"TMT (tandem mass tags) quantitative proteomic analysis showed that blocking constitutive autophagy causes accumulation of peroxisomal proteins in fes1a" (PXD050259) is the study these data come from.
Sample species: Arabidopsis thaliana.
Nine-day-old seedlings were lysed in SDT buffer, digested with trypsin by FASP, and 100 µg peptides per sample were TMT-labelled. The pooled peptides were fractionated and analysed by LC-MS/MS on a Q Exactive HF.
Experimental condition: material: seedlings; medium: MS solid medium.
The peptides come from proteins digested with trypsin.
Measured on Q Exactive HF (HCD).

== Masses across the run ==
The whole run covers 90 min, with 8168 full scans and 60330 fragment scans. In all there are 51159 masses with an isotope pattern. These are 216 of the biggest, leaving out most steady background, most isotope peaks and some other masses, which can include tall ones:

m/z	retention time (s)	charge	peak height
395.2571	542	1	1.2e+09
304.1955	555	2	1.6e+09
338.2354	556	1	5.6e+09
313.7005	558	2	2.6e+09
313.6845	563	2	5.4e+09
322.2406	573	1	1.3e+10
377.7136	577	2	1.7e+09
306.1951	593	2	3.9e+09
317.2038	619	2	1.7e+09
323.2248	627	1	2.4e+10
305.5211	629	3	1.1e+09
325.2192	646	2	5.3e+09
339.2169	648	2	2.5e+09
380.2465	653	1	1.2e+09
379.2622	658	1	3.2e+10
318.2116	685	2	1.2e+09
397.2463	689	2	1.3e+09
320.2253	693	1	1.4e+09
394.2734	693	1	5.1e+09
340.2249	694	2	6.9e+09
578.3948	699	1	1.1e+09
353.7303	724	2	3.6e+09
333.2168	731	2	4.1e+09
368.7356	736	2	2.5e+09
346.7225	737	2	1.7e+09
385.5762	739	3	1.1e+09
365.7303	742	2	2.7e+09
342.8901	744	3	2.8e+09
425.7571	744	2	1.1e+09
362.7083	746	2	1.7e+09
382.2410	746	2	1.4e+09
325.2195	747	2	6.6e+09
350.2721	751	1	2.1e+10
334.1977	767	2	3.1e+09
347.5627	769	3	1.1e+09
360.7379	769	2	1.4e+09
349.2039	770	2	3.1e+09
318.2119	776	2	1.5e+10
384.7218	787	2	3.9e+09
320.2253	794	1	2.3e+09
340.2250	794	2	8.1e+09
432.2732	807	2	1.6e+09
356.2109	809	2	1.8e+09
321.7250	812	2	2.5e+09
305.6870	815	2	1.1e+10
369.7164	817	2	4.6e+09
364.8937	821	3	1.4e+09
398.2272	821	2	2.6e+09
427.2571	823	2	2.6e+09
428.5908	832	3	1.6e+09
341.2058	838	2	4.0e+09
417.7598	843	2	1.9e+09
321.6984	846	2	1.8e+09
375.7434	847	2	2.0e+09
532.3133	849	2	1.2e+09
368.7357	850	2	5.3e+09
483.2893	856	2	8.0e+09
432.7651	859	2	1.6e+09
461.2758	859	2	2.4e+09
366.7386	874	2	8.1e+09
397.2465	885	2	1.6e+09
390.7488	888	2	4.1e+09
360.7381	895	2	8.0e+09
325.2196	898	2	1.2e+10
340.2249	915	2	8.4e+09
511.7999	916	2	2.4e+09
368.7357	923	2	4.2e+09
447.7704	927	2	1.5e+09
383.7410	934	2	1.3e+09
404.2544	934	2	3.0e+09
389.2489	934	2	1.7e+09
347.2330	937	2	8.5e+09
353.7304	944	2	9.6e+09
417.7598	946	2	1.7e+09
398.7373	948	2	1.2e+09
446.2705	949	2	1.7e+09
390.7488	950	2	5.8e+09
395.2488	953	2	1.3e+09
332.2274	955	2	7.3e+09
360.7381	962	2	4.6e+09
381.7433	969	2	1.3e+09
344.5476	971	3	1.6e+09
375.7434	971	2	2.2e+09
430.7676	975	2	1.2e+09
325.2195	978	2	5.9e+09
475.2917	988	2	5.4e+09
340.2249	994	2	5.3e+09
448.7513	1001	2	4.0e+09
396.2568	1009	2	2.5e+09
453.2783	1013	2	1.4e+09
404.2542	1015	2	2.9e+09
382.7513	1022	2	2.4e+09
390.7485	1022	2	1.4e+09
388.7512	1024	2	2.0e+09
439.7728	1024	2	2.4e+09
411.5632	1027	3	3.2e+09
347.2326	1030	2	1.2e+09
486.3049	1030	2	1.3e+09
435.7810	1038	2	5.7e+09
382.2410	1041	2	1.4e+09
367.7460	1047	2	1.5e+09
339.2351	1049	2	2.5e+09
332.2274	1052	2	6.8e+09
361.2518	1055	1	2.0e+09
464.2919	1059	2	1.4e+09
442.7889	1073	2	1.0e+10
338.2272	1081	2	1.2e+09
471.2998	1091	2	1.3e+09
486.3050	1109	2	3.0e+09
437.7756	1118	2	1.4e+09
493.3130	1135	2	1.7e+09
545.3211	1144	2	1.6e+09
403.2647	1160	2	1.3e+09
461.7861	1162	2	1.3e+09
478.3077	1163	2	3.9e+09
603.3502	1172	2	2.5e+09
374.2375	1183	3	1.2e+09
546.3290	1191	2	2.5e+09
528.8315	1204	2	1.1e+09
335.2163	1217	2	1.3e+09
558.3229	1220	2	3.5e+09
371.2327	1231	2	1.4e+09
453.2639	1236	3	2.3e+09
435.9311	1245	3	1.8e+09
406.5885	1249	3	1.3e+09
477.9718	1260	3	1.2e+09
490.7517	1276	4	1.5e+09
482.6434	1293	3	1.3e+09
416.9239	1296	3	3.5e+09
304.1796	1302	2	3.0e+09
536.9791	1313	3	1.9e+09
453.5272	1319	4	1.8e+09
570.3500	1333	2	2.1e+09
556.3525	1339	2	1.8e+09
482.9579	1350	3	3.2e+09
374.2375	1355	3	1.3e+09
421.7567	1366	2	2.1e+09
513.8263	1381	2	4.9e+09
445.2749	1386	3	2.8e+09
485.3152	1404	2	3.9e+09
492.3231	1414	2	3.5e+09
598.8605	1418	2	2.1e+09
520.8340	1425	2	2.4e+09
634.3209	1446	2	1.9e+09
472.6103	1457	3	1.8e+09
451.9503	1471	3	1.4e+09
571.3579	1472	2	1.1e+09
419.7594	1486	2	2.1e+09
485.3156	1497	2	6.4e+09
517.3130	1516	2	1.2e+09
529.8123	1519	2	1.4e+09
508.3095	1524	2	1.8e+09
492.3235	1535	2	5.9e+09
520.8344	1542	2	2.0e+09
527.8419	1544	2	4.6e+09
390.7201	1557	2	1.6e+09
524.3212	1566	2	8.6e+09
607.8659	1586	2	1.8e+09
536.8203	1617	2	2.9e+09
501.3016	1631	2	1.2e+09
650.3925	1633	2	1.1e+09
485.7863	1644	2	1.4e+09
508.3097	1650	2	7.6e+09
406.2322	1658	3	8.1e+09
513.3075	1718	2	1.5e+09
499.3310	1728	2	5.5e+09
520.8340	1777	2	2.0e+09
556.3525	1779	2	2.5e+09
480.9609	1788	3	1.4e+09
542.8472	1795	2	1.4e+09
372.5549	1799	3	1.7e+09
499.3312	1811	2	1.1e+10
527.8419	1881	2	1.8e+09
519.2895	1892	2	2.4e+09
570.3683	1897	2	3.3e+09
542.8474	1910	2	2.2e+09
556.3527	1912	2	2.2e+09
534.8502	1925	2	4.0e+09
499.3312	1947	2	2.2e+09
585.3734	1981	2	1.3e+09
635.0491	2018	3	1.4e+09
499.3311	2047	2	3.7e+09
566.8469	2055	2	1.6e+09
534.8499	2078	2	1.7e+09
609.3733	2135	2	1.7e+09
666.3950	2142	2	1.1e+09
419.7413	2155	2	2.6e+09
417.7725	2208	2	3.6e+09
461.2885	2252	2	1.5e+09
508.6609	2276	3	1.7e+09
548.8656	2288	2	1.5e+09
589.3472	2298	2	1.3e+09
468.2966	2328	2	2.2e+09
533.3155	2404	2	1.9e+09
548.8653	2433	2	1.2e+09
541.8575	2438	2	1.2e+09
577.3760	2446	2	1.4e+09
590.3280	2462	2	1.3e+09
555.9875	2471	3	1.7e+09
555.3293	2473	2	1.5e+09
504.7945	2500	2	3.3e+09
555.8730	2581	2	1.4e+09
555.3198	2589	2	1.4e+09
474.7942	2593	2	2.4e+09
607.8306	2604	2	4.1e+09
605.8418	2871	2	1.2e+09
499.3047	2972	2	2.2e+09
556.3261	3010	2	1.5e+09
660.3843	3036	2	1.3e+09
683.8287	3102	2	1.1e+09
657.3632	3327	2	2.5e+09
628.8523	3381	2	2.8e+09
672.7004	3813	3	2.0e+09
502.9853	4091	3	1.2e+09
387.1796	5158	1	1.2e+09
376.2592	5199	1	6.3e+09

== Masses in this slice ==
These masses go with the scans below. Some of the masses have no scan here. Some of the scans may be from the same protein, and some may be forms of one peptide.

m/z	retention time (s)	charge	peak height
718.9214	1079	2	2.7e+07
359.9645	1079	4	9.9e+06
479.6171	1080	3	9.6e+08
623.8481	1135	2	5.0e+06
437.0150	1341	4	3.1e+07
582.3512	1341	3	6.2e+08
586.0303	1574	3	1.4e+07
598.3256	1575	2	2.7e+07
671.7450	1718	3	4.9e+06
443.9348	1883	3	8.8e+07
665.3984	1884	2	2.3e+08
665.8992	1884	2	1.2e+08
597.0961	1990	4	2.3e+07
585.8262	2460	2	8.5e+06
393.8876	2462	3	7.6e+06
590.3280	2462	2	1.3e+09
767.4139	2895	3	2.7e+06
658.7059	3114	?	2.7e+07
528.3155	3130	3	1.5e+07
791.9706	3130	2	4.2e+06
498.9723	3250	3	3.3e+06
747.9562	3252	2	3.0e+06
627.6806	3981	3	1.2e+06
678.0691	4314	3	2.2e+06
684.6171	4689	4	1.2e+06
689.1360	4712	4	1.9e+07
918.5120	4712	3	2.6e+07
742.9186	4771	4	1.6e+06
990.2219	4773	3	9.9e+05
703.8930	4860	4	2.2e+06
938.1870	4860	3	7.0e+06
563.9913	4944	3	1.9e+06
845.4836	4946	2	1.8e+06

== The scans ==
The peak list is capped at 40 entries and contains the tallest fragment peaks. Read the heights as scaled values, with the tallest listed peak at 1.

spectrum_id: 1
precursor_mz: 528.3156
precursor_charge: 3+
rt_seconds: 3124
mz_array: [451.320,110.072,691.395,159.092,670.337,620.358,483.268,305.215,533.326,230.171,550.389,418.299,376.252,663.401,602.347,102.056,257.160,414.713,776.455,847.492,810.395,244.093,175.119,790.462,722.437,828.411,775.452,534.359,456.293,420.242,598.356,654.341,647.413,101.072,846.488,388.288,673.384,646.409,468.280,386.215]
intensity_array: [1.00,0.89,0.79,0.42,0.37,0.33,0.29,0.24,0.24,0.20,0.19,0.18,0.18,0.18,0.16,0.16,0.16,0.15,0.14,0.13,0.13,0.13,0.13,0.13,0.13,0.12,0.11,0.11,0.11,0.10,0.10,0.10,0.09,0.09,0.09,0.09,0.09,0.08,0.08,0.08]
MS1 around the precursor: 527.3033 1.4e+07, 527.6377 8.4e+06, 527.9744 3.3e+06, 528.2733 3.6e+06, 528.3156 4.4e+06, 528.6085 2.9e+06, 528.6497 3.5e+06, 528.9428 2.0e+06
Possible peptides:
- (tmtpro)-IDSAVAGDVK(tmtpro) | almost certain, 99%
Source protein: Carboxymethylenebutenolidase homolog (At1g35420, F4HYC8)
Annotated peaks: 451.320 (y1), 550.389 (y2), 722.437 (y4), 418.299 (b1), 533.326 (b2), 620.358 (b3), 691.395 (b4), 790.462 (b5), 776.455 (y5-NH3), 602.347 (b3-H2O), 673.384 (b4-H2O), 663.401 (a4), 244.093 (int(AGD)), 305.215 (cleaved tag)
Likely also present: (tmtpro)-DLLEAHIPPGGR, charge 3, m/z 526.97; its peaks: 175.119 (y1), 386.215 (y4), 483.268 (y5), 646.409 (b3), 775.452 (b4), 846.488 (b5)

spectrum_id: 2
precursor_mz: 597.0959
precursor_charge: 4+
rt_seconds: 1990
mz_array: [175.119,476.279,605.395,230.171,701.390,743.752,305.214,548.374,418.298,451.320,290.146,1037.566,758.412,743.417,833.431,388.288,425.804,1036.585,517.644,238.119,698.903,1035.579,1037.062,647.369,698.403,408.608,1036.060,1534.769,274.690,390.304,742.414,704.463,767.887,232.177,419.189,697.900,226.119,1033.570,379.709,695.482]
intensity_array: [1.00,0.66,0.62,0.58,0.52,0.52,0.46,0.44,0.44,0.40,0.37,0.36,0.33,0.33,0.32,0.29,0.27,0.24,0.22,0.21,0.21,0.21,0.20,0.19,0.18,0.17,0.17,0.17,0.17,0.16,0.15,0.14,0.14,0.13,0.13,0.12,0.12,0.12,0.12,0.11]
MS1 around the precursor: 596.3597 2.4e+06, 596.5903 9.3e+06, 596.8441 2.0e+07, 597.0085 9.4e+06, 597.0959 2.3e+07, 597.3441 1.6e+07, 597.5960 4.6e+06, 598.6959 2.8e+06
Possible peptides:
- (tmtpro)-LK(tmtpro)PQEEK(tmtpro)AEEDR selected as M+1 | more likely than not, 80%
Source protein: 26S proteasome regulatory subunit 4 homolog A (RPT2A, Q9SZD4) (or a close relative), if the peptide is right
Annotated peaks: 175.119 (y1), 290.146 (y2), 419.189 (y3), 1534.769 (y10), 767.887 (y10^2), 418.298 (b1), 425.804 (b2^2), 390.304 (a1), 305.214 (cleaved tag)

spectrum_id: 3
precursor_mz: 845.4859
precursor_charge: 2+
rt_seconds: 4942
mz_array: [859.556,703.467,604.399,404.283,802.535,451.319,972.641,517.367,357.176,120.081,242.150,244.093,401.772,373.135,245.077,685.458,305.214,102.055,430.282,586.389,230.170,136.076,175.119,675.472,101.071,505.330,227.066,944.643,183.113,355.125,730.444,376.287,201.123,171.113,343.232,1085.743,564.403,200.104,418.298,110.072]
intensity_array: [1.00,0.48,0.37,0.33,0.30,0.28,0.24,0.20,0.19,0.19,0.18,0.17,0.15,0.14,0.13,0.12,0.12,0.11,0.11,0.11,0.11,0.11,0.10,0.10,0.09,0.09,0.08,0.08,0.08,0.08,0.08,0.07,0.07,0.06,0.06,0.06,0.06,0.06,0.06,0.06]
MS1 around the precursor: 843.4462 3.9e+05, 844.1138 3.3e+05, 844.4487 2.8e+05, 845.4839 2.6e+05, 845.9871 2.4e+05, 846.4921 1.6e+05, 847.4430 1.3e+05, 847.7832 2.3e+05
Possible peptides:
- (tmtpro)-VLSVVGILQDEVD | almost certain, 99%
Source protein: 26S proteasome regulatory subunit 4 homolog A (RPT2A, Q9SZD4) (or a close relative)
Annotated peaks: 404.283 (b1), 517.367 (b2), 604.399 (b3), 703.467 (b4), 802.535 (b5), 859.556 (b6), 972.641 (b7), 586.389 (b3-H2O), 685.458 (b4-H2O), 376.287 (a1), 675.472 (a4), 944.643 (a7), 171.113 (int(GI)), 183.113 (int(LS-H2O)), 201.123 (int(LS)), 227.066 (int(DE-H2O)), 242.150 (int(LQ)), 244.093 (int(QD)), 245.077 (int(DE)), 355.125 (int(QDE-H2O)), 357.176 (int(LQD)), 373.135 (int(QDE)), 101.071 (Imm-Q), 102.055 (Imm-E), 305.214 (cleaved tag)

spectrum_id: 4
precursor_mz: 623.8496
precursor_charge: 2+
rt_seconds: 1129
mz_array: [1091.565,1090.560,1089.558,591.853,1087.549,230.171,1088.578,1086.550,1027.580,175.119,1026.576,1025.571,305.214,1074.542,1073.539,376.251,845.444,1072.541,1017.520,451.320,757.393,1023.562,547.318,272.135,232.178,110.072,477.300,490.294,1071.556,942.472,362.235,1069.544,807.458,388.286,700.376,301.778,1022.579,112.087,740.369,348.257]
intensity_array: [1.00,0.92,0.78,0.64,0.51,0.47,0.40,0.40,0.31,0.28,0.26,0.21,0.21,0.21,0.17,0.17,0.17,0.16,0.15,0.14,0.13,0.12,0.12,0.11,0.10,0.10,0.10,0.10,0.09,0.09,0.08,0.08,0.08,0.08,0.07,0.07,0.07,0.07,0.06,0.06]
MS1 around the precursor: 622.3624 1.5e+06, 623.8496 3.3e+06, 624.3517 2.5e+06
Possible peptides:
- (tmtpro)-GQGPSGGLNR | more likely than not, 75%
Source protein: 26S proteasome regulatory subunit 4 homolog A (RPT2A, Q9SZD4) (or a close relative), if the peptide is right
Annotated peaks: 175.119 (y1), 700.376 (y7), 757.393 (y8), 362.235 (b1), 490.294 (b2), 547.318 (b3), 845.444 (b7), 272.135 (y2-NH3), 740.369 (y8-NH3), 112.087 (Imm-R-NH3), 305.214 (cleaved tag)

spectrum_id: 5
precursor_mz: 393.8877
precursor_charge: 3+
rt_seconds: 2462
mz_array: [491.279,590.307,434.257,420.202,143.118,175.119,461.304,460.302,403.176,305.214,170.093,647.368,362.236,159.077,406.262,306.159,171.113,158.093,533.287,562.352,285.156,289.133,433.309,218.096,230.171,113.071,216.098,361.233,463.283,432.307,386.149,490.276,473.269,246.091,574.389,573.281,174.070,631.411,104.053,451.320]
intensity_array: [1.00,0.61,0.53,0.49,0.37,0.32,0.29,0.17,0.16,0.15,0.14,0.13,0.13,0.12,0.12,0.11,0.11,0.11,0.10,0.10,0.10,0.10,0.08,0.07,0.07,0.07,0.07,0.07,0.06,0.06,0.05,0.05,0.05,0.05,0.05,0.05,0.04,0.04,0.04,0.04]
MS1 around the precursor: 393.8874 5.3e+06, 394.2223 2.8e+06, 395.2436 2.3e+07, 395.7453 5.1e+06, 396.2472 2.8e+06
Possible peptides:
- (tmtpro)-EGVGLNMR | almost certain, 99%
Source protein: Photosystem I reaction center subunit II-1, chloroplastic (psaD1, Q9S7H1) (or a close relative)
Annotated peaks: 175.119 (y1), 306.159 (y2), 420.202 (y3), 533.287 (y4), 590.307 (y5), 434.257 (b1), 491.279 (b2), 647.368 (b4), 158.093 (y1-NH3), 289.133 (y2-NH3), 403.176 (y3-NH3), 573.281 (y5-NH3), 473.269 (b2-H2O), 406.262 (a1), 463.283 (a2), 562.352 (a3), 143.118 (int(GL-CO)), 171.113 (int(GL)), 218.096 (int(NM-CO)), 246.091 (int(NM)), 285.156 (int(GLN)), 104.053 (Imm-M), 305.214 (cleaved tag)

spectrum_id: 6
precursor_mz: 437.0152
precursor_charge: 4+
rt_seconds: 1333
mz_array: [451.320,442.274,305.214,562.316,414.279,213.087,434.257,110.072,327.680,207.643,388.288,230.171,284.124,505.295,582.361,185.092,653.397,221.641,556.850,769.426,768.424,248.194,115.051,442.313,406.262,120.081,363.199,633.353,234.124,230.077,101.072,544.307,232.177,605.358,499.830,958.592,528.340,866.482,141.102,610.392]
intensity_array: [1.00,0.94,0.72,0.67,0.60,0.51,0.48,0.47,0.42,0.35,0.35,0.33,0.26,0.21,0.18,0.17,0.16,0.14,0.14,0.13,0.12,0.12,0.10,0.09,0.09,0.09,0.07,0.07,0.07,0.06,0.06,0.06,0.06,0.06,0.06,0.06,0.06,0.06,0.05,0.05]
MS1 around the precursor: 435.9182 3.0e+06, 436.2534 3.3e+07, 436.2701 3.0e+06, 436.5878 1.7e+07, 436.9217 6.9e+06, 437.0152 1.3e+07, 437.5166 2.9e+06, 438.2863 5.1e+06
Possible peptides:
- (tmtpro)-EAGAGGDK(tmtpro)K(tmtpro) | almost certain, 99%
Source protein: Histone H2B.7 (At3g46030, Q9LZT0) (or a close relative)
Annotated peaks: 451.320 (y1), 442.313 (y2^2), 499.830 (y3^2), 528.340 (y4^2), 556.850 (y5^2), 434.257 (b1), 505.295 (b2), 562.316 (b3), 633.353 (b4), 544.307 (b3-H2O), 406.262 (a1), 605.358 (a4), 230.077 (int(GGD)), 305.214 (cleaved tag)

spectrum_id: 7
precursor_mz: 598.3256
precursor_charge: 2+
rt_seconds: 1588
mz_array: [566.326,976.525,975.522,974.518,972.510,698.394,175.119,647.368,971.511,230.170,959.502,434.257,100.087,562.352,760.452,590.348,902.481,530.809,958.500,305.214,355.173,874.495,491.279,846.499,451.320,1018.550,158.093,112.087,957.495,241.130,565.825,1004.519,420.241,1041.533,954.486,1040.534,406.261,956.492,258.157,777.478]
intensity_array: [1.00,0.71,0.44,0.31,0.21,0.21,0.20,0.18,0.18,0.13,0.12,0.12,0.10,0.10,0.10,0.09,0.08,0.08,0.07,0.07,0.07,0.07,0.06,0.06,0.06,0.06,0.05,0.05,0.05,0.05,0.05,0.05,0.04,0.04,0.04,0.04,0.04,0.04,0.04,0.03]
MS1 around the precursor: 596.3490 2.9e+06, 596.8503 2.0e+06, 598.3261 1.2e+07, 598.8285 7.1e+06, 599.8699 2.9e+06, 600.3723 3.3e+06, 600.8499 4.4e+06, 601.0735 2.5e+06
Compared with scan 5, the neutral mass is about 16.00 Da heavier. Shared peaks include that scan's b1, b2, b4 and y1.
Possible peptides:
- (tmtpro)-EGVGLNM(ox)R | almost certain, 99%
Source protein: Photosystem I reaction center subunit II-1, chloroplastic (psaD1, Q9S7H1) (or a close relative)
Annotated peaks: 175.119 (y1), 434.257 (b1), 491.279 (b2), 590.348 (b3), 647.368 (b4), 760.452 (b5), 874.495 (b6), 158.093 (y1-NH3), 258.157 (y2-CH4SO), 698.394 (y7-CH4SO), 406.261 (a1), 562.352 (a3), 846.499 (a6), 566.326 (precursor-CH4SO^2), 112.087 (Imm-R-NH3), 305.214 (cleaved tag)

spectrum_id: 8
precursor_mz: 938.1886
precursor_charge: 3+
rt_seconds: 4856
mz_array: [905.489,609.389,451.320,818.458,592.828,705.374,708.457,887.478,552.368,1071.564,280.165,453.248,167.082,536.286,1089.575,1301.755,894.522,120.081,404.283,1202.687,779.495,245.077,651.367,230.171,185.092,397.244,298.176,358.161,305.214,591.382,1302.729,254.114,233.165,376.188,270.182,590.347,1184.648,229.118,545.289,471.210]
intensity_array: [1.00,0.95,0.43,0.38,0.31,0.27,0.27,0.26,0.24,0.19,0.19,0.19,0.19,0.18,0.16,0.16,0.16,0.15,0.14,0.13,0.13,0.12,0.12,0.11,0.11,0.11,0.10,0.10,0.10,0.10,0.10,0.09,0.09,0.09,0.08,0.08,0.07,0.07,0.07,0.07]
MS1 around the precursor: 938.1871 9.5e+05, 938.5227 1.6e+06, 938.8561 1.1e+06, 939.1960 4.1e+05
Possible peptides:
- (tmtpro)-VADDLSPSIVFIDEIDAVGTK(tmtpro) | almost certain, 99%
Source protein: 26S proteasome regulatory subunit 4 homolog A (RPT2A, Q9SZD4) (or a close relative)
Annotated peaks: 451.320 (y1), 552.368 (y2), 609.389 (y3), 708.457 (y4), 779.495 (y5), 894.522 (y6), 404.283 (b1), 590.347 (b3), 705.374 (b4), 818.458 (b5), 905.489 (b6), 1089.575 (b8), 591.382 (y3-H2O), 887.478 (b6-H2O), 1071.564 (b8-H2O), 1184.648 (b9-H2O), 167.082 (int(SP-H2O)), 185.092 (int(SP)), 229.118 (int(DL)), 245.077 (int(DE)), 280.165 (int(LSP-H2O)), 298.176 (int(LSP)), 358.161 (int(IDE)), 376.188 (int(FID)), 397.244 (int(PSIV)), 120.081 (Imm-F), 305.214 (cleaved tag)

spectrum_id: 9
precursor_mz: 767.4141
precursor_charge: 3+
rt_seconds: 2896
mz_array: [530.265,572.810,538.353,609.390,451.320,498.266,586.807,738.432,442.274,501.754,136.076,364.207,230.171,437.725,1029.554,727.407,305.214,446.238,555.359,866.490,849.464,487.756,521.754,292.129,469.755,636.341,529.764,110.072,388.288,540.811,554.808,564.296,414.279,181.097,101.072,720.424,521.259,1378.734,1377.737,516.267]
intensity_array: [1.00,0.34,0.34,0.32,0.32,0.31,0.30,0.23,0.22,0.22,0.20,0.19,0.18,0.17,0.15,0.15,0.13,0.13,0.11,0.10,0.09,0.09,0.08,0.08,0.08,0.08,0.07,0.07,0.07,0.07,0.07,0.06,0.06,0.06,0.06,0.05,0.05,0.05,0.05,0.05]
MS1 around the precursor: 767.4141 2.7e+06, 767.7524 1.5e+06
Possible peptides:
- (tmtpro)-HLGDM(ox)QGLVYQEASK(tmtpro) | almost certain, 99%
Source protein: Phosphoglycerate mutase-like protein 4 (At3g50520, Q9SCS3)
Annotated peaks: 451.320 (y1), 538.353 (y2), 609.390 (y3), 738.432 (y4), 866.490 (y5), 1029.554 (y6), 442.274 (b1), 555.359 (b2), 727.407 (b4), 364.207 (b4^2), 437.725 (b5^2), 501.754 (b6^2), 530.265 (b7^2), 586.807 (b8^2), 636.341 (b9^2), 720.424 (y4-H2O), 849.464 (y5-NH3), 521.259 (b7-H2O^2), 521.754 (b7-NH3^2), 414.279 (a1), 292.129 (int(YQ)), 101.072 (Imm-Q), 110.072 (Imm-H), 136.076 (Imm-Y), 305.214 (cleaved tag)

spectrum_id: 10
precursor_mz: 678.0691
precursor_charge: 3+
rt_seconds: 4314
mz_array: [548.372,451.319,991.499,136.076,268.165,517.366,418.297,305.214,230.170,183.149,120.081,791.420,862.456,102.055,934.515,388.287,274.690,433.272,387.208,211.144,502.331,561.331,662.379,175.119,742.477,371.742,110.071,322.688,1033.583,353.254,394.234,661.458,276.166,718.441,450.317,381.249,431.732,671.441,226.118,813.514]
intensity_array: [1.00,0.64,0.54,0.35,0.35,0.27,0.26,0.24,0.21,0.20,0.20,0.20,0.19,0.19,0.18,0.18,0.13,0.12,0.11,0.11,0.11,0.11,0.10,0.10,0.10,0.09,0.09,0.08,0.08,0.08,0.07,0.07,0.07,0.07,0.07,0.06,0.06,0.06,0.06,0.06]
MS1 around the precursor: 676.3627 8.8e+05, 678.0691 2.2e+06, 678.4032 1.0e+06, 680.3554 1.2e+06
Possible peptides:
- (tmtpro)-QQTEAEPLGLLPK(tmtpro) | almost certain, 99%
Source protein: Kinesin-like protein KIN-13A (KIN13A, Q940B8)
Annotated peaks: 451.319 (y1), 548.372 (y2), 274.690 (y2^2), 661.458 (y3), 433.272 (b1), 561.331 (b2), 662.379 (b3), 791.420 (b4), 862.456 (b5), 991.499 (b6), 183.149 (int(PL-CO)), 211.144 (int(PL)), 268.165 (int(PLG)), 381.249 (int(PLGL)), 102.055 (Imm-E), 305.214 (cleaved tag)

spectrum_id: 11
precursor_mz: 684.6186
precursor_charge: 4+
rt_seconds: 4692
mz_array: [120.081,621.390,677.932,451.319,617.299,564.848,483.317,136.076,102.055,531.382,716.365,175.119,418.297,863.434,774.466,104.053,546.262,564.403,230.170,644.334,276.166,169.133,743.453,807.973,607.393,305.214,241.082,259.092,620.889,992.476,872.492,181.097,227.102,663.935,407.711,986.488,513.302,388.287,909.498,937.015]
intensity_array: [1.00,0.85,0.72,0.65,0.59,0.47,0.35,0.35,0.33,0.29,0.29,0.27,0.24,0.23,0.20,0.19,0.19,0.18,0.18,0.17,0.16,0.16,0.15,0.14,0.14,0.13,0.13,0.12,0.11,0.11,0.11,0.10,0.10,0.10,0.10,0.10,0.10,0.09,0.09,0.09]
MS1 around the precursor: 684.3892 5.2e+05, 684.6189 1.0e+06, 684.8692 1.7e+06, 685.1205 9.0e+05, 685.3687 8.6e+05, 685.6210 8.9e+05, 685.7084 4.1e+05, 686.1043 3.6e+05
Possible peptides:
- (tmtpro)-IK(tmtpro)DYLLMEEEFVANQER | almost certain, 99%
Source protein: 26S proteasome regulatory subunit 4 homolog A (RPT2A, Q9SZD4) (or a close relative)
Annotated peaks: 175.119 (y1), 546.262 (y4), 617.299 (y5), 716.365 (y6), 863.434 (y7), 992.476 (y8), 418.297 (b1), 483.317 (b3^2), 564.848 (b4^2), 621.390 (b5^2), 677.932 (b6^2), 743.453 (b7^2), 807.973 (b8^2), 872.492 (b9^2), 937.015 (b10^2), 241.082 (int(EE-H2O)), 259.092 (int(EE)), 102.055 (Imm-E), 104.053 (Imm-M), 120.081 (Imm-F), 136.076 (Imm-Y), 305.214 (cleaved tag)

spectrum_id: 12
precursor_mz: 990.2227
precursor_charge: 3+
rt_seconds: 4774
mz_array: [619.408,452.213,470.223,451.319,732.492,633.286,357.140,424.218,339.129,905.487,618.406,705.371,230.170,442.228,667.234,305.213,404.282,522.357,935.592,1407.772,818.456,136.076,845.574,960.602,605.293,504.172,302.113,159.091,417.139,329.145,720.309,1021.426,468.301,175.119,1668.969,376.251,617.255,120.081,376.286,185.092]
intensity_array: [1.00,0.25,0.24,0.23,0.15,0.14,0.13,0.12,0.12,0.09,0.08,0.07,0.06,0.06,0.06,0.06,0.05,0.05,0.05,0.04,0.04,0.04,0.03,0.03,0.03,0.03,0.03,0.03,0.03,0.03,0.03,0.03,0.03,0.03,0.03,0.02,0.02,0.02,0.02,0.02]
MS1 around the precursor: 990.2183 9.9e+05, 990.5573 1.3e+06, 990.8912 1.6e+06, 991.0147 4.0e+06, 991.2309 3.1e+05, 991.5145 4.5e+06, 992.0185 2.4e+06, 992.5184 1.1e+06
Compared with scan 8, this peptide measures about 156.10 Da heavier. The peaks in common include scan 8's b1, b4, b5 and b6. Shifted by that mass: that scan's y5 to 935.592 (y6 here).
Possible peptides:
- (tmtpro)-VADDLSPSIVFIDEIDAVGTK(tmtpro)R | highly likely, 90%
Source protein: 26S proteasome regulatory subunit 4 homolog A (RPT2A, Q9SZD4) (or a close relative)
Annotated peaks: 175.119 (y1), 935.592 (y6), 468.301 (y6^2), 1407.772 (y10), 404.282 (b1), 705.371 (b4), 818.456 (b5), 905.487 (b6), 376.286 (a1), 120.081 (Imm-F), 305.213 (cleaved tag)

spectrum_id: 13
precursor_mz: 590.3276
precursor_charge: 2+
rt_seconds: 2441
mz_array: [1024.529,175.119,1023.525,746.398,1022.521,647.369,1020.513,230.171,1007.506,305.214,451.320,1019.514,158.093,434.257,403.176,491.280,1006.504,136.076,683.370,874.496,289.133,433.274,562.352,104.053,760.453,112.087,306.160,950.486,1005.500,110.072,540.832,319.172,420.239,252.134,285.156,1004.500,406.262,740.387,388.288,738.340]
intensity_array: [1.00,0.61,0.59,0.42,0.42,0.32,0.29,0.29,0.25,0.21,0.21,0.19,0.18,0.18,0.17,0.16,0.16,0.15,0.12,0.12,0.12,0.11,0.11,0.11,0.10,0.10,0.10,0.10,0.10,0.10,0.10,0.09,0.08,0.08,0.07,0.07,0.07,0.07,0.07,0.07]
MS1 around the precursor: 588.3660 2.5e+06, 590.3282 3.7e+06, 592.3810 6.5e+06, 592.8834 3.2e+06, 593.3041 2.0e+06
The same neutral mass as scan 5, in a different charge state and at about the same time. Recurring here: scan 5's b1, b2, b4, y1 and y2.
Possible peptides:
- (tmtpro)-EGVGLNMR | almost certain, 99%
Source protein: Photosystem I reaction center subunit II-1, chloroplastic (psaD1, Q9S7H1) (or a close relative)
Annotated peaks: 175.119 (y1), 306.160 (y2), 746.398 (y7), 434.257 (b1), 491.280 (b2), 647.369 (b4), 760.453 (b5), 874.496 (b6), 158.093 (y1-NH3), 289.133 (y2-NH3), 403.176 (y3-NH3), 406.262 (a1), 562.352 (a3), 285.156 (int(GLN)), 104.053 (Imm-M), 112.087 (Imm-R-NH3), 305.214 (cleaved tag)

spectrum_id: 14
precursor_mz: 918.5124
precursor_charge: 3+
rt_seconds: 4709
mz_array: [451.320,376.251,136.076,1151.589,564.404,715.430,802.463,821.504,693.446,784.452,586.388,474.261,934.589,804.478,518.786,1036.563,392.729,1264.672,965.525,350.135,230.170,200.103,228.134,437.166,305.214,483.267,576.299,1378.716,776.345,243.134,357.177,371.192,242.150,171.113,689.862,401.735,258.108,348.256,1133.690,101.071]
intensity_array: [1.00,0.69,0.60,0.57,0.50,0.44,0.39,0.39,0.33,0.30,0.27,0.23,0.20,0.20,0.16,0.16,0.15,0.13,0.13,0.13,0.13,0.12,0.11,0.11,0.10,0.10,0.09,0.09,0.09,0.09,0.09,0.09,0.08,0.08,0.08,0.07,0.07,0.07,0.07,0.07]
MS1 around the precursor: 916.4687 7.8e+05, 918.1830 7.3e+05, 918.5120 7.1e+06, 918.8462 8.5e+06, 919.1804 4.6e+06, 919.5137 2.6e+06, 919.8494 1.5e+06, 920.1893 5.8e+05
Possible peptides:
- (tmtpro)-APLESYADIGGLEAQIQEIK(tmtpro) | almost certain, 99%
Source protein: 26S proteasome regulatory subunit 4 homolog A (RPT2A, Q9SZD4) (or a close relative)
Annotated peaks: 451.320 (y1), 564.404 (y2), 693.446 (y3), 821.504 (y4), 934.589 (y5), 1133.690 (y7), 376.251 (b1), 586.388 (b3), 715.430 (b4), 802.463 (b5), 965.525 (b6), 1036.563 (b7), 1151.589 (b8), 1264.672 (b9), 1378.716 (b11), 804.478 (y4-NH3), 784.452 (b5-H2O), 348.256 (a1), 171.113 (int(IG)), 200.103 (int(AQ)), 228.134 (int(IGG)), 242.150 (int(QI)), 243.134 (int(LE)), 258.108 (int(QE)), 350.135 (int(YAD)), 357.177 (int(ADIG)), 371.192 (int(IQE)), 437.166 (int(SYAD)), 101.071 (Imm-Q), 136.076 (Imm-Y), 305.214 (cleaved tag)

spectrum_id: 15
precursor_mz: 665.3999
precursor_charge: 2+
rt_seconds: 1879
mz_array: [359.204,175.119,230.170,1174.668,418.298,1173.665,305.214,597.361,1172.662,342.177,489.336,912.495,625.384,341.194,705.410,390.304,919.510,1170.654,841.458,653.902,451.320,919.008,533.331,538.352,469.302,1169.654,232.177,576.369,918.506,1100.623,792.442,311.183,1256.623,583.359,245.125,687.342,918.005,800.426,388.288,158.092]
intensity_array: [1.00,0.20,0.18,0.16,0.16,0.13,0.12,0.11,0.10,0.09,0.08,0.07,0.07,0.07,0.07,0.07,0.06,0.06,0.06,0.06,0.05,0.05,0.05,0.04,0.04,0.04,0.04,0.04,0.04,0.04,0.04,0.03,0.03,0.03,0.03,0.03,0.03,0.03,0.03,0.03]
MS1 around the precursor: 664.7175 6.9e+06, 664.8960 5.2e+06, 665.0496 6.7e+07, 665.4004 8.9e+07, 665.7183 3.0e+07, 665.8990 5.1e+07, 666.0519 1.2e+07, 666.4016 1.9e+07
Possible peptides:
- (tmtpro)-LASESSK(tmtpro) | almost certain, 99%
Source protein: Histone H2B.7 (At3g46030, Q9LZT0) (or a close relative)
Annotated peaks: 451.320 (y1), 538.352 (y2), 625.384 (y3), 841.458 (y5), 912.495 (y6), 418.298 (b1), 489.336 (b2), 576.369 (b3), 705.410 (b4), 792.442 (b5), 390.304 (a1), 305.214 (cleaved tag)
Likely also present: (tmtpro)-K(tmtpro)AEQQLVNDPSR, charge 3, m/z 665.05; its peaks: 175.119 (y1), 359.204 (y3), 687.342 (y6), 800.426 (y7), 1256.623 (y11)

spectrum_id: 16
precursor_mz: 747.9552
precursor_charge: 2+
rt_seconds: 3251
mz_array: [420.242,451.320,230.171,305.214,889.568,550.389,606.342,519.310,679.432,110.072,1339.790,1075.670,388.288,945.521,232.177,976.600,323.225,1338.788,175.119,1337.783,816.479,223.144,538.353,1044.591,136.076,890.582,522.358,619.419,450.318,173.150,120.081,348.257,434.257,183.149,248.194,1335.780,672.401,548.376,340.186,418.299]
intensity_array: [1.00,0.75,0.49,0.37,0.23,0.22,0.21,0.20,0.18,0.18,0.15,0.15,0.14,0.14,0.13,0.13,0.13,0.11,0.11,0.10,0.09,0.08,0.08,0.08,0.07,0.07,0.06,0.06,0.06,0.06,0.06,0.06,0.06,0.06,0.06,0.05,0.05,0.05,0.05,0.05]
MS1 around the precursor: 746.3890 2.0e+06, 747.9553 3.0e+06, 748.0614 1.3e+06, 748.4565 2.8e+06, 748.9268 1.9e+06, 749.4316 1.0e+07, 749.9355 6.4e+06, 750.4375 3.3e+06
Possible peptides:
- (tmtpro)-N(deam)VSPIEVK(tmtpro) | almost certain, 99%
Source protein: Photosystem I reaction center subunit II-1, chloroplastic (psaD1, Q9S7H1) (or a close relative)
Annotated peaks: 451.320 (y1), 550.389 (y2), 679.432 (y3), 889.568 (y5), 976.600 (y6), 1075.670 (y7), 420.242 (b1), 519.310 (b2), 606.342 (b3), 816.479 (b5), 945.521 (b6), 1044.591 (b7), 340.186 (int(PIE)), 305.214 (cleaved tag)

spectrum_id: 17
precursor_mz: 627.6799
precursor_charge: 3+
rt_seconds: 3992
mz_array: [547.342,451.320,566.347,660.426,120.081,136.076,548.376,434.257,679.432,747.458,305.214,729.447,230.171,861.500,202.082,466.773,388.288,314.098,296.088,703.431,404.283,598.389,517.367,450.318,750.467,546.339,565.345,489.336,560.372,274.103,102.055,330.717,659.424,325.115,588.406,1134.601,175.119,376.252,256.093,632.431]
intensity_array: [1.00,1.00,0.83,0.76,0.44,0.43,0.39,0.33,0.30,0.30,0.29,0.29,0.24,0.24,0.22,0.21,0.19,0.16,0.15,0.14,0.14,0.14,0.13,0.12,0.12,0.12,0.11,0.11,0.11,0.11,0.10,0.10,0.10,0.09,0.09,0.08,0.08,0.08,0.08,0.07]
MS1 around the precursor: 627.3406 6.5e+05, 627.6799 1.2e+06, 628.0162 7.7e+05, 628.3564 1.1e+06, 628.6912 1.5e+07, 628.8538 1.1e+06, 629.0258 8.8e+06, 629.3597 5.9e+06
Possible peptides:
- (tmtpro)-VLADNSYSEFK(tmtpro) | highly likely, 85%
Source protein: Protein RRP6-like 3 (RRP6L3, A9LLI8)
Annotated peaks: 451.320 (y1), 598.389 (y2), 404.283 (b1), 517.367 (b2), 588.406 (b3), 703.431 (b4), 102.055 (Imm-E), 120.081 (Imm-F), 136.076 (Imm-Y), 305.214 (cleaved tag)

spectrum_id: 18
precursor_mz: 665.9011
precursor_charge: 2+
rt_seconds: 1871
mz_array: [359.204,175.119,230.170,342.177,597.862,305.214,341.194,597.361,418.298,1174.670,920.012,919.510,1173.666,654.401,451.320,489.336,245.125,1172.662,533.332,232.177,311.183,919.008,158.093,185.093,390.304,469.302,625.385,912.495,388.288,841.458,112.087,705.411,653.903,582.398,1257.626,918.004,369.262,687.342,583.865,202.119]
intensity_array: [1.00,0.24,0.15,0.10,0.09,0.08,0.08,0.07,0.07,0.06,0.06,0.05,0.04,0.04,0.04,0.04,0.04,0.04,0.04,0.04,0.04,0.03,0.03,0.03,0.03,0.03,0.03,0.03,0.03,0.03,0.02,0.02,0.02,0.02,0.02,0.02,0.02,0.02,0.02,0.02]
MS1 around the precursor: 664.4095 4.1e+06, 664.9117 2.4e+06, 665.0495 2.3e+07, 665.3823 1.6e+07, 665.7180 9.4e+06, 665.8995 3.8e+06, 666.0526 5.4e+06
Possible peptides:
- (tmtpro)-LASESSK(tmtpro) selected as M+1 | about even, 55%
Source protein: Histone H2B.7 (At3g46030, Q9LZT0) (or a close relative), if the peptide is right
Annotated peaks: 451.320 (y1), 625.385 (y3), 841.458 (y5), 912.495 (y6), 418.298 (b1), 489.336 (b2), 705.411 (b4), 390.304 (a1), 305.214 (cleaved tag)

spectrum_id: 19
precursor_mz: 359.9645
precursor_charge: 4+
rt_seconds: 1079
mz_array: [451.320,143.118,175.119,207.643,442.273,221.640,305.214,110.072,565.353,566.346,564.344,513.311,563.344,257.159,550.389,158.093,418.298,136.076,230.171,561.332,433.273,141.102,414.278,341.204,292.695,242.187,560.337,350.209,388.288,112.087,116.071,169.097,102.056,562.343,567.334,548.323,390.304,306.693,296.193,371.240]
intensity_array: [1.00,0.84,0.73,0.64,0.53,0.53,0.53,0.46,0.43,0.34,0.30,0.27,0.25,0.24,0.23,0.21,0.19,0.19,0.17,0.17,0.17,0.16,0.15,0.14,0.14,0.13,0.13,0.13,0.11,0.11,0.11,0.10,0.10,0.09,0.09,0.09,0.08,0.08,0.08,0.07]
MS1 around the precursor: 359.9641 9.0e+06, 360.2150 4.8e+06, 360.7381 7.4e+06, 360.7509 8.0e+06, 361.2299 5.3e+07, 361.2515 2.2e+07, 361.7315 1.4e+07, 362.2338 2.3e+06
Possible peptides:
- (tmtpro)-HAVSEGTK(tmtpro) | almost certain, 98%
Source protein: Histone H2B.7 (At3g46030, Q9LZT0) (or a close relative)
Annotated peaks: 451.320 (y1), 442.273 (b1), 221.640 (b1^2), 513.311 (b2), 257.159 (b2^2), 306.693 (b3^2), 350.209 (b4^2), 296.193 (y3-H2O^2), 341.204 (b4-H2O^2), 414.278 (a1), 102.056 (Imm-E), 110.072 (Imm-H), 305.214 (cleaved tag)

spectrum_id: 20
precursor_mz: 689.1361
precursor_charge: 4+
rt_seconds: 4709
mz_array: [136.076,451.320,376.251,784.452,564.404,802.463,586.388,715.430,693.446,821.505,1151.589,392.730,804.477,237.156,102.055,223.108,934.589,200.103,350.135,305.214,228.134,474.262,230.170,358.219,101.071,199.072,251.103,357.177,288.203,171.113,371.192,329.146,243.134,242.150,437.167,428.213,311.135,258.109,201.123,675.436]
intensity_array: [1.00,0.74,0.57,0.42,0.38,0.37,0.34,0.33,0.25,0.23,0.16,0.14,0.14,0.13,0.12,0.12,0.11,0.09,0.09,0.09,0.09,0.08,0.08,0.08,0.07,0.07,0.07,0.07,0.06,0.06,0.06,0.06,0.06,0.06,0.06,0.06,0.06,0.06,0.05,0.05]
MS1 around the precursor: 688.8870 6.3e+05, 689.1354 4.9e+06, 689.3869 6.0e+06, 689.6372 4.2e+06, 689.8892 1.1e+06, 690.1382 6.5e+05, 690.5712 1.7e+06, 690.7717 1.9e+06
The same neutral mass as scan 14, at another charge and at about the same time. Shared peaks include scan 14's b4, b5, b8, y1, y2, y3, y4 and y5.
Possible peptides:
- (tmtpro)-APLESYADIGGLEAQIQEIK(tmtpro) | almost certain, 99%
Source protein: 26S proteasome regulatory subunit 4 homolog A (RPT2A, Q9SZD4) (or a close relative)
Annotated peaks: 451.320 (y1), 564.404 (y2), 693.446 (y3), 821.505 (y4), 934.589 (y5), 376.251 (b1), 586.388 (b3), 715.430 (b4), 802.463 (b5), 1151.589 (b8), 675.436 (y3-H2O), 804.477 (y4-NH3), 784.452 (b5-H2O), 171.113 (int(IG)), 200.103 (int(AQ)), 223.108 (int(SY-CO)), 228.134 (int(IGG)), 242.150 (int(QI)), 243.134 (int(LE)), 251.103 (int(SY)), 258.109 (int(QE)), 311.135 (int(EAQ-H2O)), 329.146 (int(EAQ)), 350.135 (int(YAD)), 357.177 (int(ADIG)), 371.192 (int(IQE)), 437.167 (int(SYAD)), 101.071 (Imm-Q), 102.055 (Imm-E), 136.076 (Imm-Y), 305.214 (cleaved tag)

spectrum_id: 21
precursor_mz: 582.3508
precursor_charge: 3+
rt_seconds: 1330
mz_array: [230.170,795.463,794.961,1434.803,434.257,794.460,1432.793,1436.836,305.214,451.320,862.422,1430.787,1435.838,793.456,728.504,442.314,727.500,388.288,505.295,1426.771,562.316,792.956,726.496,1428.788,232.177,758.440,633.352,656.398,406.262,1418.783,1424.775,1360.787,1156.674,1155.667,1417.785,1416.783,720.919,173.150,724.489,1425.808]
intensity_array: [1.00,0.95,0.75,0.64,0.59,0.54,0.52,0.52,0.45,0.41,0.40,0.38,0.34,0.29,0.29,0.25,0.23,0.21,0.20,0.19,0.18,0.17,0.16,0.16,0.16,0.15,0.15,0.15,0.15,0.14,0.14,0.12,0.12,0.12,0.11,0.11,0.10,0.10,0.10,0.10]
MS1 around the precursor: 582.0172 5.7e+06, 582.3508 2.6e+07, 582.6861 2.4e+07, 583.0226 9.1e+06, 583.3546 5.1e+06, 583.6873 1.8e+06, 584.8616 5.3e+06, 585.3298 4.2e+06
The same neutral mass as scan 6, in a different charge state and at about the same time. Recurring here: that scan's b1, b2, b3, b4, y1 and y2^2.
Possible peptides:
- (tmtpro)-EAGAGGDK(tmtpro)K(tmtpro) | almost certain, 99%
Source protein: Histone H2B.7 (At3g46030, Q9LZT0) (or a close relative)
Annotated peaks: 451.320 (y1), 442.314 (y2^2), 656.398 (y8^2), 434.257 (b1), 505.295 (b2), 562.316 (b3), 633.352 (b4), 862.422 (b7), 406.262 (a1), 305.214 (cleaved tag)

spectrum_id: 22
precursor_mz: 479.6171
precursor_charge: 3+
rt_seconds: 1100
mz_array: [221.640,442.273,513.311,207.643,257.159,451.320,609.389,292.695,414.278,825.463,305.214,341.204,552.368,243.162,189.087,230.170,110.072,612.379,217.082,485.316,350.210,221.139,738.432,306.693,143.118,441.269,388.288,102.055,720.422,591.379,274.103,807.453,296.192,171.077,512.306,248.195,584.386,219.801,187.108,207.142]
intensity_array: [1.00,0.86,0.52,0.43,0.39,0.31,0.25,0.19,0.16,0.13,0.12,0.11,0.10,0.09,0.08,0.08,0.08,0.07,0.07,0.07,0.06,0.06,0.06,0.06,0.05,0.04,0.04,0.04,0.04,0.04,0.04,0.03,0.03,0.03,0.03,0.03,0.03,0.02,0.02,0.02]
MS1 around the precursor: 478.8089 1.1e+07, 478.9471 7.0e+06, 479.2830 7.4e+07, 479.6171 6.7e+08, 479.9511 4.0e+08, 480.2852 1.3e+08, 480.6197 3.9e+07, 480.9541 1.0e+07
The same neutral mass as scan 19, in a different charge state and at about the same time. The peaks in common include scan 19's b1, b1^2, b2, b2^2, b3^2, b4^2 and y1.
Possible peptides:
- (tmtpro)-HAVSEGTK(tmtpro) | almost certain, 99%
Source protein: Histone H2B.7 (At3g46030, Q9LZT0) (or a close relative)
Annotated peaks: 451.320 (y1), 552.368 (y2), 609.389 (y3), 738.432 (y4), 825.463 (y5), 442.273 (b1), 221.640 (b1^2), 513.311 (b2), 257.159 (b2^2), 612.379 (b3), 306.693 (b3^2), 350.210 (b4^2), 591.379 (y3-H2O), 296.192 (y3-H2O^2), 720.422 (y4-H2O), 807.453 (y5-H2O), 341.204 (b4-H2O^2), 414.278 (a1), 485.316 (a2), 584.386 (a3), 187.108 (int(VS)), 189.087 (int(SE-CO)), 217.082 (int(SE)), 274.103 (int(SEG)), 102.055 (Imm-E), 110.072 (Imm-H), 305.214 (cleaved tag)

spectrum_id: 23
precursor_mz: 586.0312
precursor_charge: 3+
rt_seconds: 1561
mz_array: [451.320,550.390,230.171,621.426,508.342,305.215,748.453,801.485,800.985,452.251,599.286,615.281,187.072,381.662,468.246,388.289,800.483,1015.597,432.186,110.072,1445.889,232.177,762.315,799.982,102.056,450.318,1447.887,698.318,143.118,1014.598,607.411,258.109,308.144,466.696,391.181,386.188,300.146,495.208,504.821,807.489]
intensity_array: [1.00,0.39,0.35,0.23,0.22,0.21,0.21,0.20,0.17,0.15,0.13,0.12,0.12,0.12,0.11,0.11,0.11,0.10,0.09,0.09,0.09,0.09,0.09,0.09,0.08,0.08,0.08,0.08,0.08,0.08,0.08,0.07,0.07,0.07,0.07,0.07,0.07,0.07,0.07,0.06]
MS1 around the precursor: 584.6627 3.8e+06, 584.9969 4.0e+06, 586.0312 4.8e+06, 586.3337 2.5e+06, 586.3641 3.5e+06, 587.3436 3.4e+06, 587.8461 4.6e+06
Possible peptides:
- (tmtpro)-AEK(tmtpro)APAEK(tmtpro) | highly likely, 90%
Source protein: Histone H2B.7 (At3g46030, Q9LZT0) (or a close relative)
Annotated peaks: 451.320 (y1), 748.453 (y4), 504.821 (b4^2), 801.485 (y5-H2O), 102.056 (Imm-E), 305.215 (cleaved tag)

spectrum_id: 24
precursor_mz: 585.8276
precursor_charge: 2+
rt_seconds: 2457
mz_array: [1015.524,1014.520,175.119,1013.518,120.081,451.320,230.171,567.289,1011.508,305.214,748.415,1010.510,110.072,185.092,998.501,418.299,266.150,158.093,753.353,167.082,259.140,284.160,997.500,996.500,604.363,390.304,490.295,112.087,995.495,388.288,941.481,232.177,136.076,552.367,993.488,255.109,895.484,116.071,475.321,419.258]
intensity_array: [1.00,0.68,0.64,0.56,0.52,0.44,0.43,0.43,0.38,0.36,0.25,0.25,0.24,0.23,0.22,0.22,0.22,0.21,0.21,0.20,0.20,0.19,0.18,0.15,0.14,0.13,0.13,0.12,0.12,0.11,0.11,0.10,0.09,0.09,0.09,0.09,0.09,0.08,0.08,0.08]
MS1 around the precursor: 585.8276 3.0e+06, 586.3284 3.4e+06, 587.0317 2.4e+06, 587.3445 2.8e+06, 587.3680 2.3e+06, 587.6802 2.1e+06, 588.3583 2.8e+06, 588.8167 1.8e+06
Possible peptides:
- (tmtpro)-IGESGFTR | almost certain, 99%
Source protein: Asparagine--tRNA ligase, cytoplasmic 2 (SYNC2, Q9SW95)
Annotated peaks: 175.119 (y1), 567.289 (y5), 753.353 (y7), 418.299 (b1), 475.321 (b2), 604.363 (b3), 748.415 (b5), 895.484 (b6), 158.093 (y1-NH3), 259.140 (y2-NH3), 390.304 (a1), 112.087 (Imm-R-NH3), 120.081 (Imm-F), 305.214 (cleaved tag)

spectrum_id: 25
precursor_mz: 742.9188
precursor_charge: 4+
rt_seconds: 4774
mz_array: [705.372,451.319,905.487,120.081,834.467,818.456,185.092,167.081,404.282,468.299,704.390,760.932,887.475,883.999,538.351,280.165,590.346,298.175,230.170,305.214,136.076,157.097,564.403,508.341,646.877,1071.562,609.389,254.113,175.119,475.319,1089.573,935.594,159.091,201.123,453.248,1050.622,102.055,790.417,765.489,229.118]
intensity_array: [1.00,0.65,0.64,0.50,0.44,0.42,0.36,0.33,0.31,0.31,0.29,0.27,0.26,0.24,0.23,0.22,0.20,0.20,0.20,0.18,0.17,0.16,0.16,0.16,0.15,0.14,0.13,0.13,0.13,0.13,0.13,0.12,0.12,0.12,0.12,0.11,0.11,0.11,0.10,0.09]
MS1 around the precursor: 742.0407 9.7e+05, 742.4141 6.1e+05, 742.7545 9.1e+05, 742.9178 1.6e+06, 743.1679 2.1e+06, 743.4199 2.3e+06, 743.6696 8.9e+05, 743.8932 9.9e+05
The same neutral mass as scan 12, at another charge and at about the same time. The peaks in common include scan 12's b1, b4, b5, b6, y1, y6 and y6^2.
Possible peptides:
- (tmtpro)-VADDLSPSIVFIDEIDAVGTK(tmtpro)R | almost certain, 99%
Source protein: 26S proteasome regulatory subunit 4 homolog A (RPT2A, Q9SZD4) (or a close relative)
Annotated peaks: 175.119 (y1), 765.489 (y4), 935.594 (y6), 468.299 (y6^2), 1050.622 (y7), 646.877 (y9^2), 704.390 (y10^2), 760.932 (y11^2), 834.467 (y12^2), 883.999 (y13^2), 404.282 (b1), 475.319 (b2), 590.346 (b3), 705.372 (b4), 818.456 (b5), 905.487 (b6), 1089.573 (b8), 887.475 (b6-H2O), 1071.562 (b8-H2O), 157.097 (int(VG)), 167.081 (int(SP-H2O)), 185.092 (int(SP)), 201.123 (int(LS)), 229.118 (int(DL)), 280.165 (int(LSP-H2O)), 298.175 (int(LSP)), 102.055 (Imm-E), 120.081 (Imm-F), 305.214 (cleaved tag)

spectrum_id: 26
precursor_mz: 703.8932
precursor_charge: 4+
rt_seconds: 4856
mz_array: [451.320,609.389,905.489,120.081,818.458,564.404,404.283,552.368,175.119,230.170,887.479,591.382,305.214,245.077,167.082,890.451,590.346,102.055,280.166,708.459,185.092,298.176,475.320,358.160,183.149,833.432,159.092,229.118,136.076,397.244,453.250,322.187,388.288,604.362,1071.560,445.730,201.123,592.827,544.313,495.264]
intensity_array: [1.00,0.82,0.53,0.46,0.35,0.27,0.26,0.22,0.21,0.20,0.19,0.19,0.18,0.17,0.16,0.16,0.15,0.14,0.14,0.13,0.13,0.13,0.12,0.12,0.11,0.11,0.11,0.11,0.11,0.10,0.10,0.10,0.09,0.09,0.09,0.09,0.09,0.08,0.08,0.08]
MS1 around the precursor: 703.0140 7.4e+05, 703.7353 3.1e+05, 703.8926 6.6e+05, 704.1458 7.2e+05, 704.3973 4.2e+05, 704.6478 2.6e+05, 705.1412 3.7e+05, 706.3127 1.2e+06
The same neutral mass as scan 8, at another charge and at about the same time. Shared peaks include scan 8's b1, b3, b5, b6, y1, y2, y3 and y4.
Possible peptides:
- (tmtpro)-VADDLSPSIVFIDEIDAVGTK(tmtpro) | highly likely, 90%
Source protein: 26S proteasome regulatory subunit 4 homolog A (RPT2A, Q9SZD4) (or a close relative)
Annotated peaks: 451.320 (y1), 552.368 (y2), 609.389 (y3), 708.459 (y4), 404.283 (b1), 475.320 (b2), 590.346 (b3), 818.458 (b5), 905.489 (b6), 591.382 (y3-H2O), 887.479 (b6-H2O), 1071.560 (b8-H2O), 167.082 (int(SP-H2O)), 185.092 (int(SP)), 201.123 (int(LS)), 229.118 (int(DL)), 245.077 (int(DE)), 280.166 (int(LSP-H2O)), 298.176 (int(LSP)), 358.160 (int(IDE)), 397.244 (int(PSIV)), 544.313 (int(PSIVF)), 102.055 (Imm-E), 120.081 (Imm-F), 305.214 (cleaved tag)

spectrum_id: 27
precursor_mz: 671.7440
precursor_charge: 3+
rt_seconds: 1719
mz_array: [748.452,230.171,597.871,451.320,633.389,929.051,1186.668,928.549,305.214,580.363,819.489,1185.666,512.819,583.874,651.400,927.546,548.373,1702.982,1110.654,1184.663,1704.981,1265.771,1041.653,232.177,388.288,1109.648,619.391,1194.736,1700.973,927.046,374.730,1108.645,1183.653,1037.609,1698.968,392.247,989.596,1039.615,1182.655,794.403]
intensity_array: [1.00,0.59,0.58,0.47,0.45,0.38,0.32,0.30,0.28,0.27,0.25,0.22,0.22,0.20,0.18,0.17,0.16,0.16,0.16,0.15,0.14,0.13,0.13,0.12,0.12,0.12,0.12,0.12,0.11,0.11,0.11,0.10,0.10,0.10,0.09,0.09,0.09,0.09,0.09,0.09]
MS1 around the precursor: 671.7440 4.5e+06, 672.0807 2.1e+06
Compared with scan 23, this peptide measures about 257.14 Da heavier. The peaks in common include that scan's y1 and y4. Moved by the same mass, divided by the ion's charge: that scan's b4^2 to 633.389 (b6^2 here).
Possible peptides:
- (tmtpro)-SK(tmtpro)AEK(ac)APAEK(tmtpro) | highly likely, 90%
Source protein: Histone H2B.7 (At3g46030, Q9LZT0) (or a close relative)
Annotated peaks: 451.320 (y1), 580.363 (y2), 651.400 (y3), 748.452 (y4), 374.730 (y4^2), 819.489 (y5), 989.596 (y6), 392.247 (b1), 512.819 (b4^2), 1194.736 (b5), 597.871 (b5^2), 1265.771 (b6), 633.389 (b6^2), 305.214 (cleaved tag)

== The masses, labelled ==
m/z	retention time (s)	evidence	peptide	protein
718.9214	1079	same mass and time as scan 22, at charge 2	(tmtpro)-HAVSEGTK(tmtpro)	At3g46030 (or a close relative)
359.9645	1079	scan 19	(tmtpro)-HAVSEGTK(tmtpro)	At3g46030 (or a close relative)
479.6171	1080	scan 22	(tmtpro)-HAVSEGTK(tmtpro)	At3g46030 (or a close relative)
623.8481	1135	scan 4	(tmtpro)-GQGPSGGLNR (uncertain)	RPT2A (or a close relative), if the peptide is right
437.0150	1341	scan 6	(tmtpro)-EAGAGGDK(tmtpro)K(tmtpro)	At3g46030 (or a close relative)
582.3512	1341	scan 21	(tmtpro)-EAGAGGDK(tmtpro)K(tmtpro)	At3g46030 (or a close relative)
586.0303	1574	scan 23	(tmtpro)-AEK(tmtpro)APAEK(tmtpro)	At3g46030 (or a close relative)
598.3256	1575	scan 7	(tmtpro)-EGVGLNM(ox)R	psaD1 (or a close relative)
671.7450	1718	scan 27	(tmtpro)-SK(tmtpro)AEK(ac)APAEK(tmtpro)	At3g46030 (or a close relative)
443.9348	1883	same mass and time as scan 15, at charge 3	(tmtpro)-LASESSK(tmtpro)	At3g46030 (or a close relative)
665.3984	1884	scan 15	(tmtpro)-LASESSK(tmtpro)	At3g46030 (or a close relative)
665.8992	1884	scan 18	(tmtpro)-LASESSK(tmtpro) selected as M+1 (uncertain)	At3g46030 (or a close relative), if the peptide is right
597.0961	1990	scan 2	(tmtpro)-LK(tmtpro)PQEEK(tmtpro)AEEDR selected as M+1 (uncertain)	RPT2A (or a close relative), if the peptide is right
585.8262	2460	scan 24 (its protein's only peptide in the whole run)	(tmtpro)-IGESGFTR	SYNC2 (rests on one peptide)
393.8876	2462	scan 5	(tmtpro)-EGVGLNMR	psaD1 (or a close relative)
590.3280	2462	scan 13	(tmtpro)-EGVGLNMR	psaD1 (or a close relative)
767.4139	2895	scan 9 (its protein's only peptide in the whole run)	(tmtpro)-HLGDM(ox)QGLVYQEASK(tmtpro)	At3g50520 (rests on one peptide)
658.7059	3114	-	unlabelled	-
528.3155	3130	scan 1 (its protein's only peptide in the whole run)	(tmtpro)-IDSAVAGDVK(tmtpro)	Carboxymethylenebutenolidase homolog (F4HYC8) (rests on one peptide)
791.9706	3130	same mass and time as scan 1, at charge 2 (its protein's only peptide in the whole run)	(tmtpro)-IDSAVAGDVK(tmtpro)	Carboxymethylenebutenolidase homolog (F4HYC8) (rests on one peptide)
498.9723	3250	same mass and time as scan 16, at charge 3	(tmtpro)-N(deam)VSPIEVK(tmtpro)	psaD1 (or a close relative)
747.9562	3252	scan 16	(tmtpro)-N(deam)VSPIEVK(tmtpro)	psaD1 (or a close relative)
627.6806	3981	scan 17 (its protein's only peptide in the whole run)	(tmtpro)-VLADNSYSEFK(tmtpro)	RRP6L3 (rests on one peptide)
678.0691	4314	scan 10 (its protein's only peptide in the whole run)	(tmtpro)-QQTEAEPLGLLPK(tmtpro)	KIN13A (rests on one peptide)
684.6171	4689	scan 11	(tmtpro)-IK(tmtpro)DYLLMEEEFVANQER	RPT2A (or a close relative)
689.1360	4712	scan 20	(tmtpro)-APLESYADIGGLEAQIQEIK(tmtpro)	RPT2A (or a close relative)
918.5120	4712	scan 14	(tmtpro)-APLESYADIGGLEAQIQEIK(tmtpro)	RPT2A (or a close relative)
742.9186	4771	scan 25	(tmtpro)-VADDLSPSIVFIDEIDAVGTK(tmtpro)R	RPT2A (or a close relative)
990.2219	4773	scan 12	(tmtpro)-VADDLSPSIVFIDEIDAVGTK(tmtpro)R	RPT2A (or a close relative)
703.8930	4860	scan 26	(tmtpro)-VADDLSPSIVFIDEIDAVGTK(tmtpro)	RPT2A (or a close relative)
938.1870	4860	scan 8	(tmtpro)-VADDLSPSIVFIDEIDAVGTK(tmtpro)	RPT2A (or a close relative)
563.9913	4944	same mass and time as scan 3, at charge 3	(tmtpro)-VLSVVGILQDEVD	RPT2A (or a close relative)
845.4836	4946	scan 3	(tmtpro)-VLSVVGILQDEVD	RPT2A (or a close relative)

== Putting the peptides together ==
- Scans 3, 8, 11, 12, 14, 20, 25 and 26: 5 peptides of 26S proteasome regulatory subunit 4 homolog A (RPT2A, Q9SZD4). These scans cover residues 71-87, 159-171, 182-201 and 276-297 of its 443 residues. Each could also come from a close relative. Scans 2 and 4 may belong here too.
- Scans 5, 7, 13 and 16: 2 peptides of Photosystem I reaction center subunit II-1, chloroplastic (psaD1, Q9S7H1). These scans cover residues 180-187 and 192-199 of its 208 residues. Each could also come from a close relative.
- Scans 6, 15, 19, 21, 22, 23 and 27: 5 peptides of Histone H2B.7 (At3g46030, Q9LZT0). These scans cover residues 19-28, 39-47, 94-100 and 130-137 of its 145 residues. Each could also come from a close relative. Scan 18 may belong here too.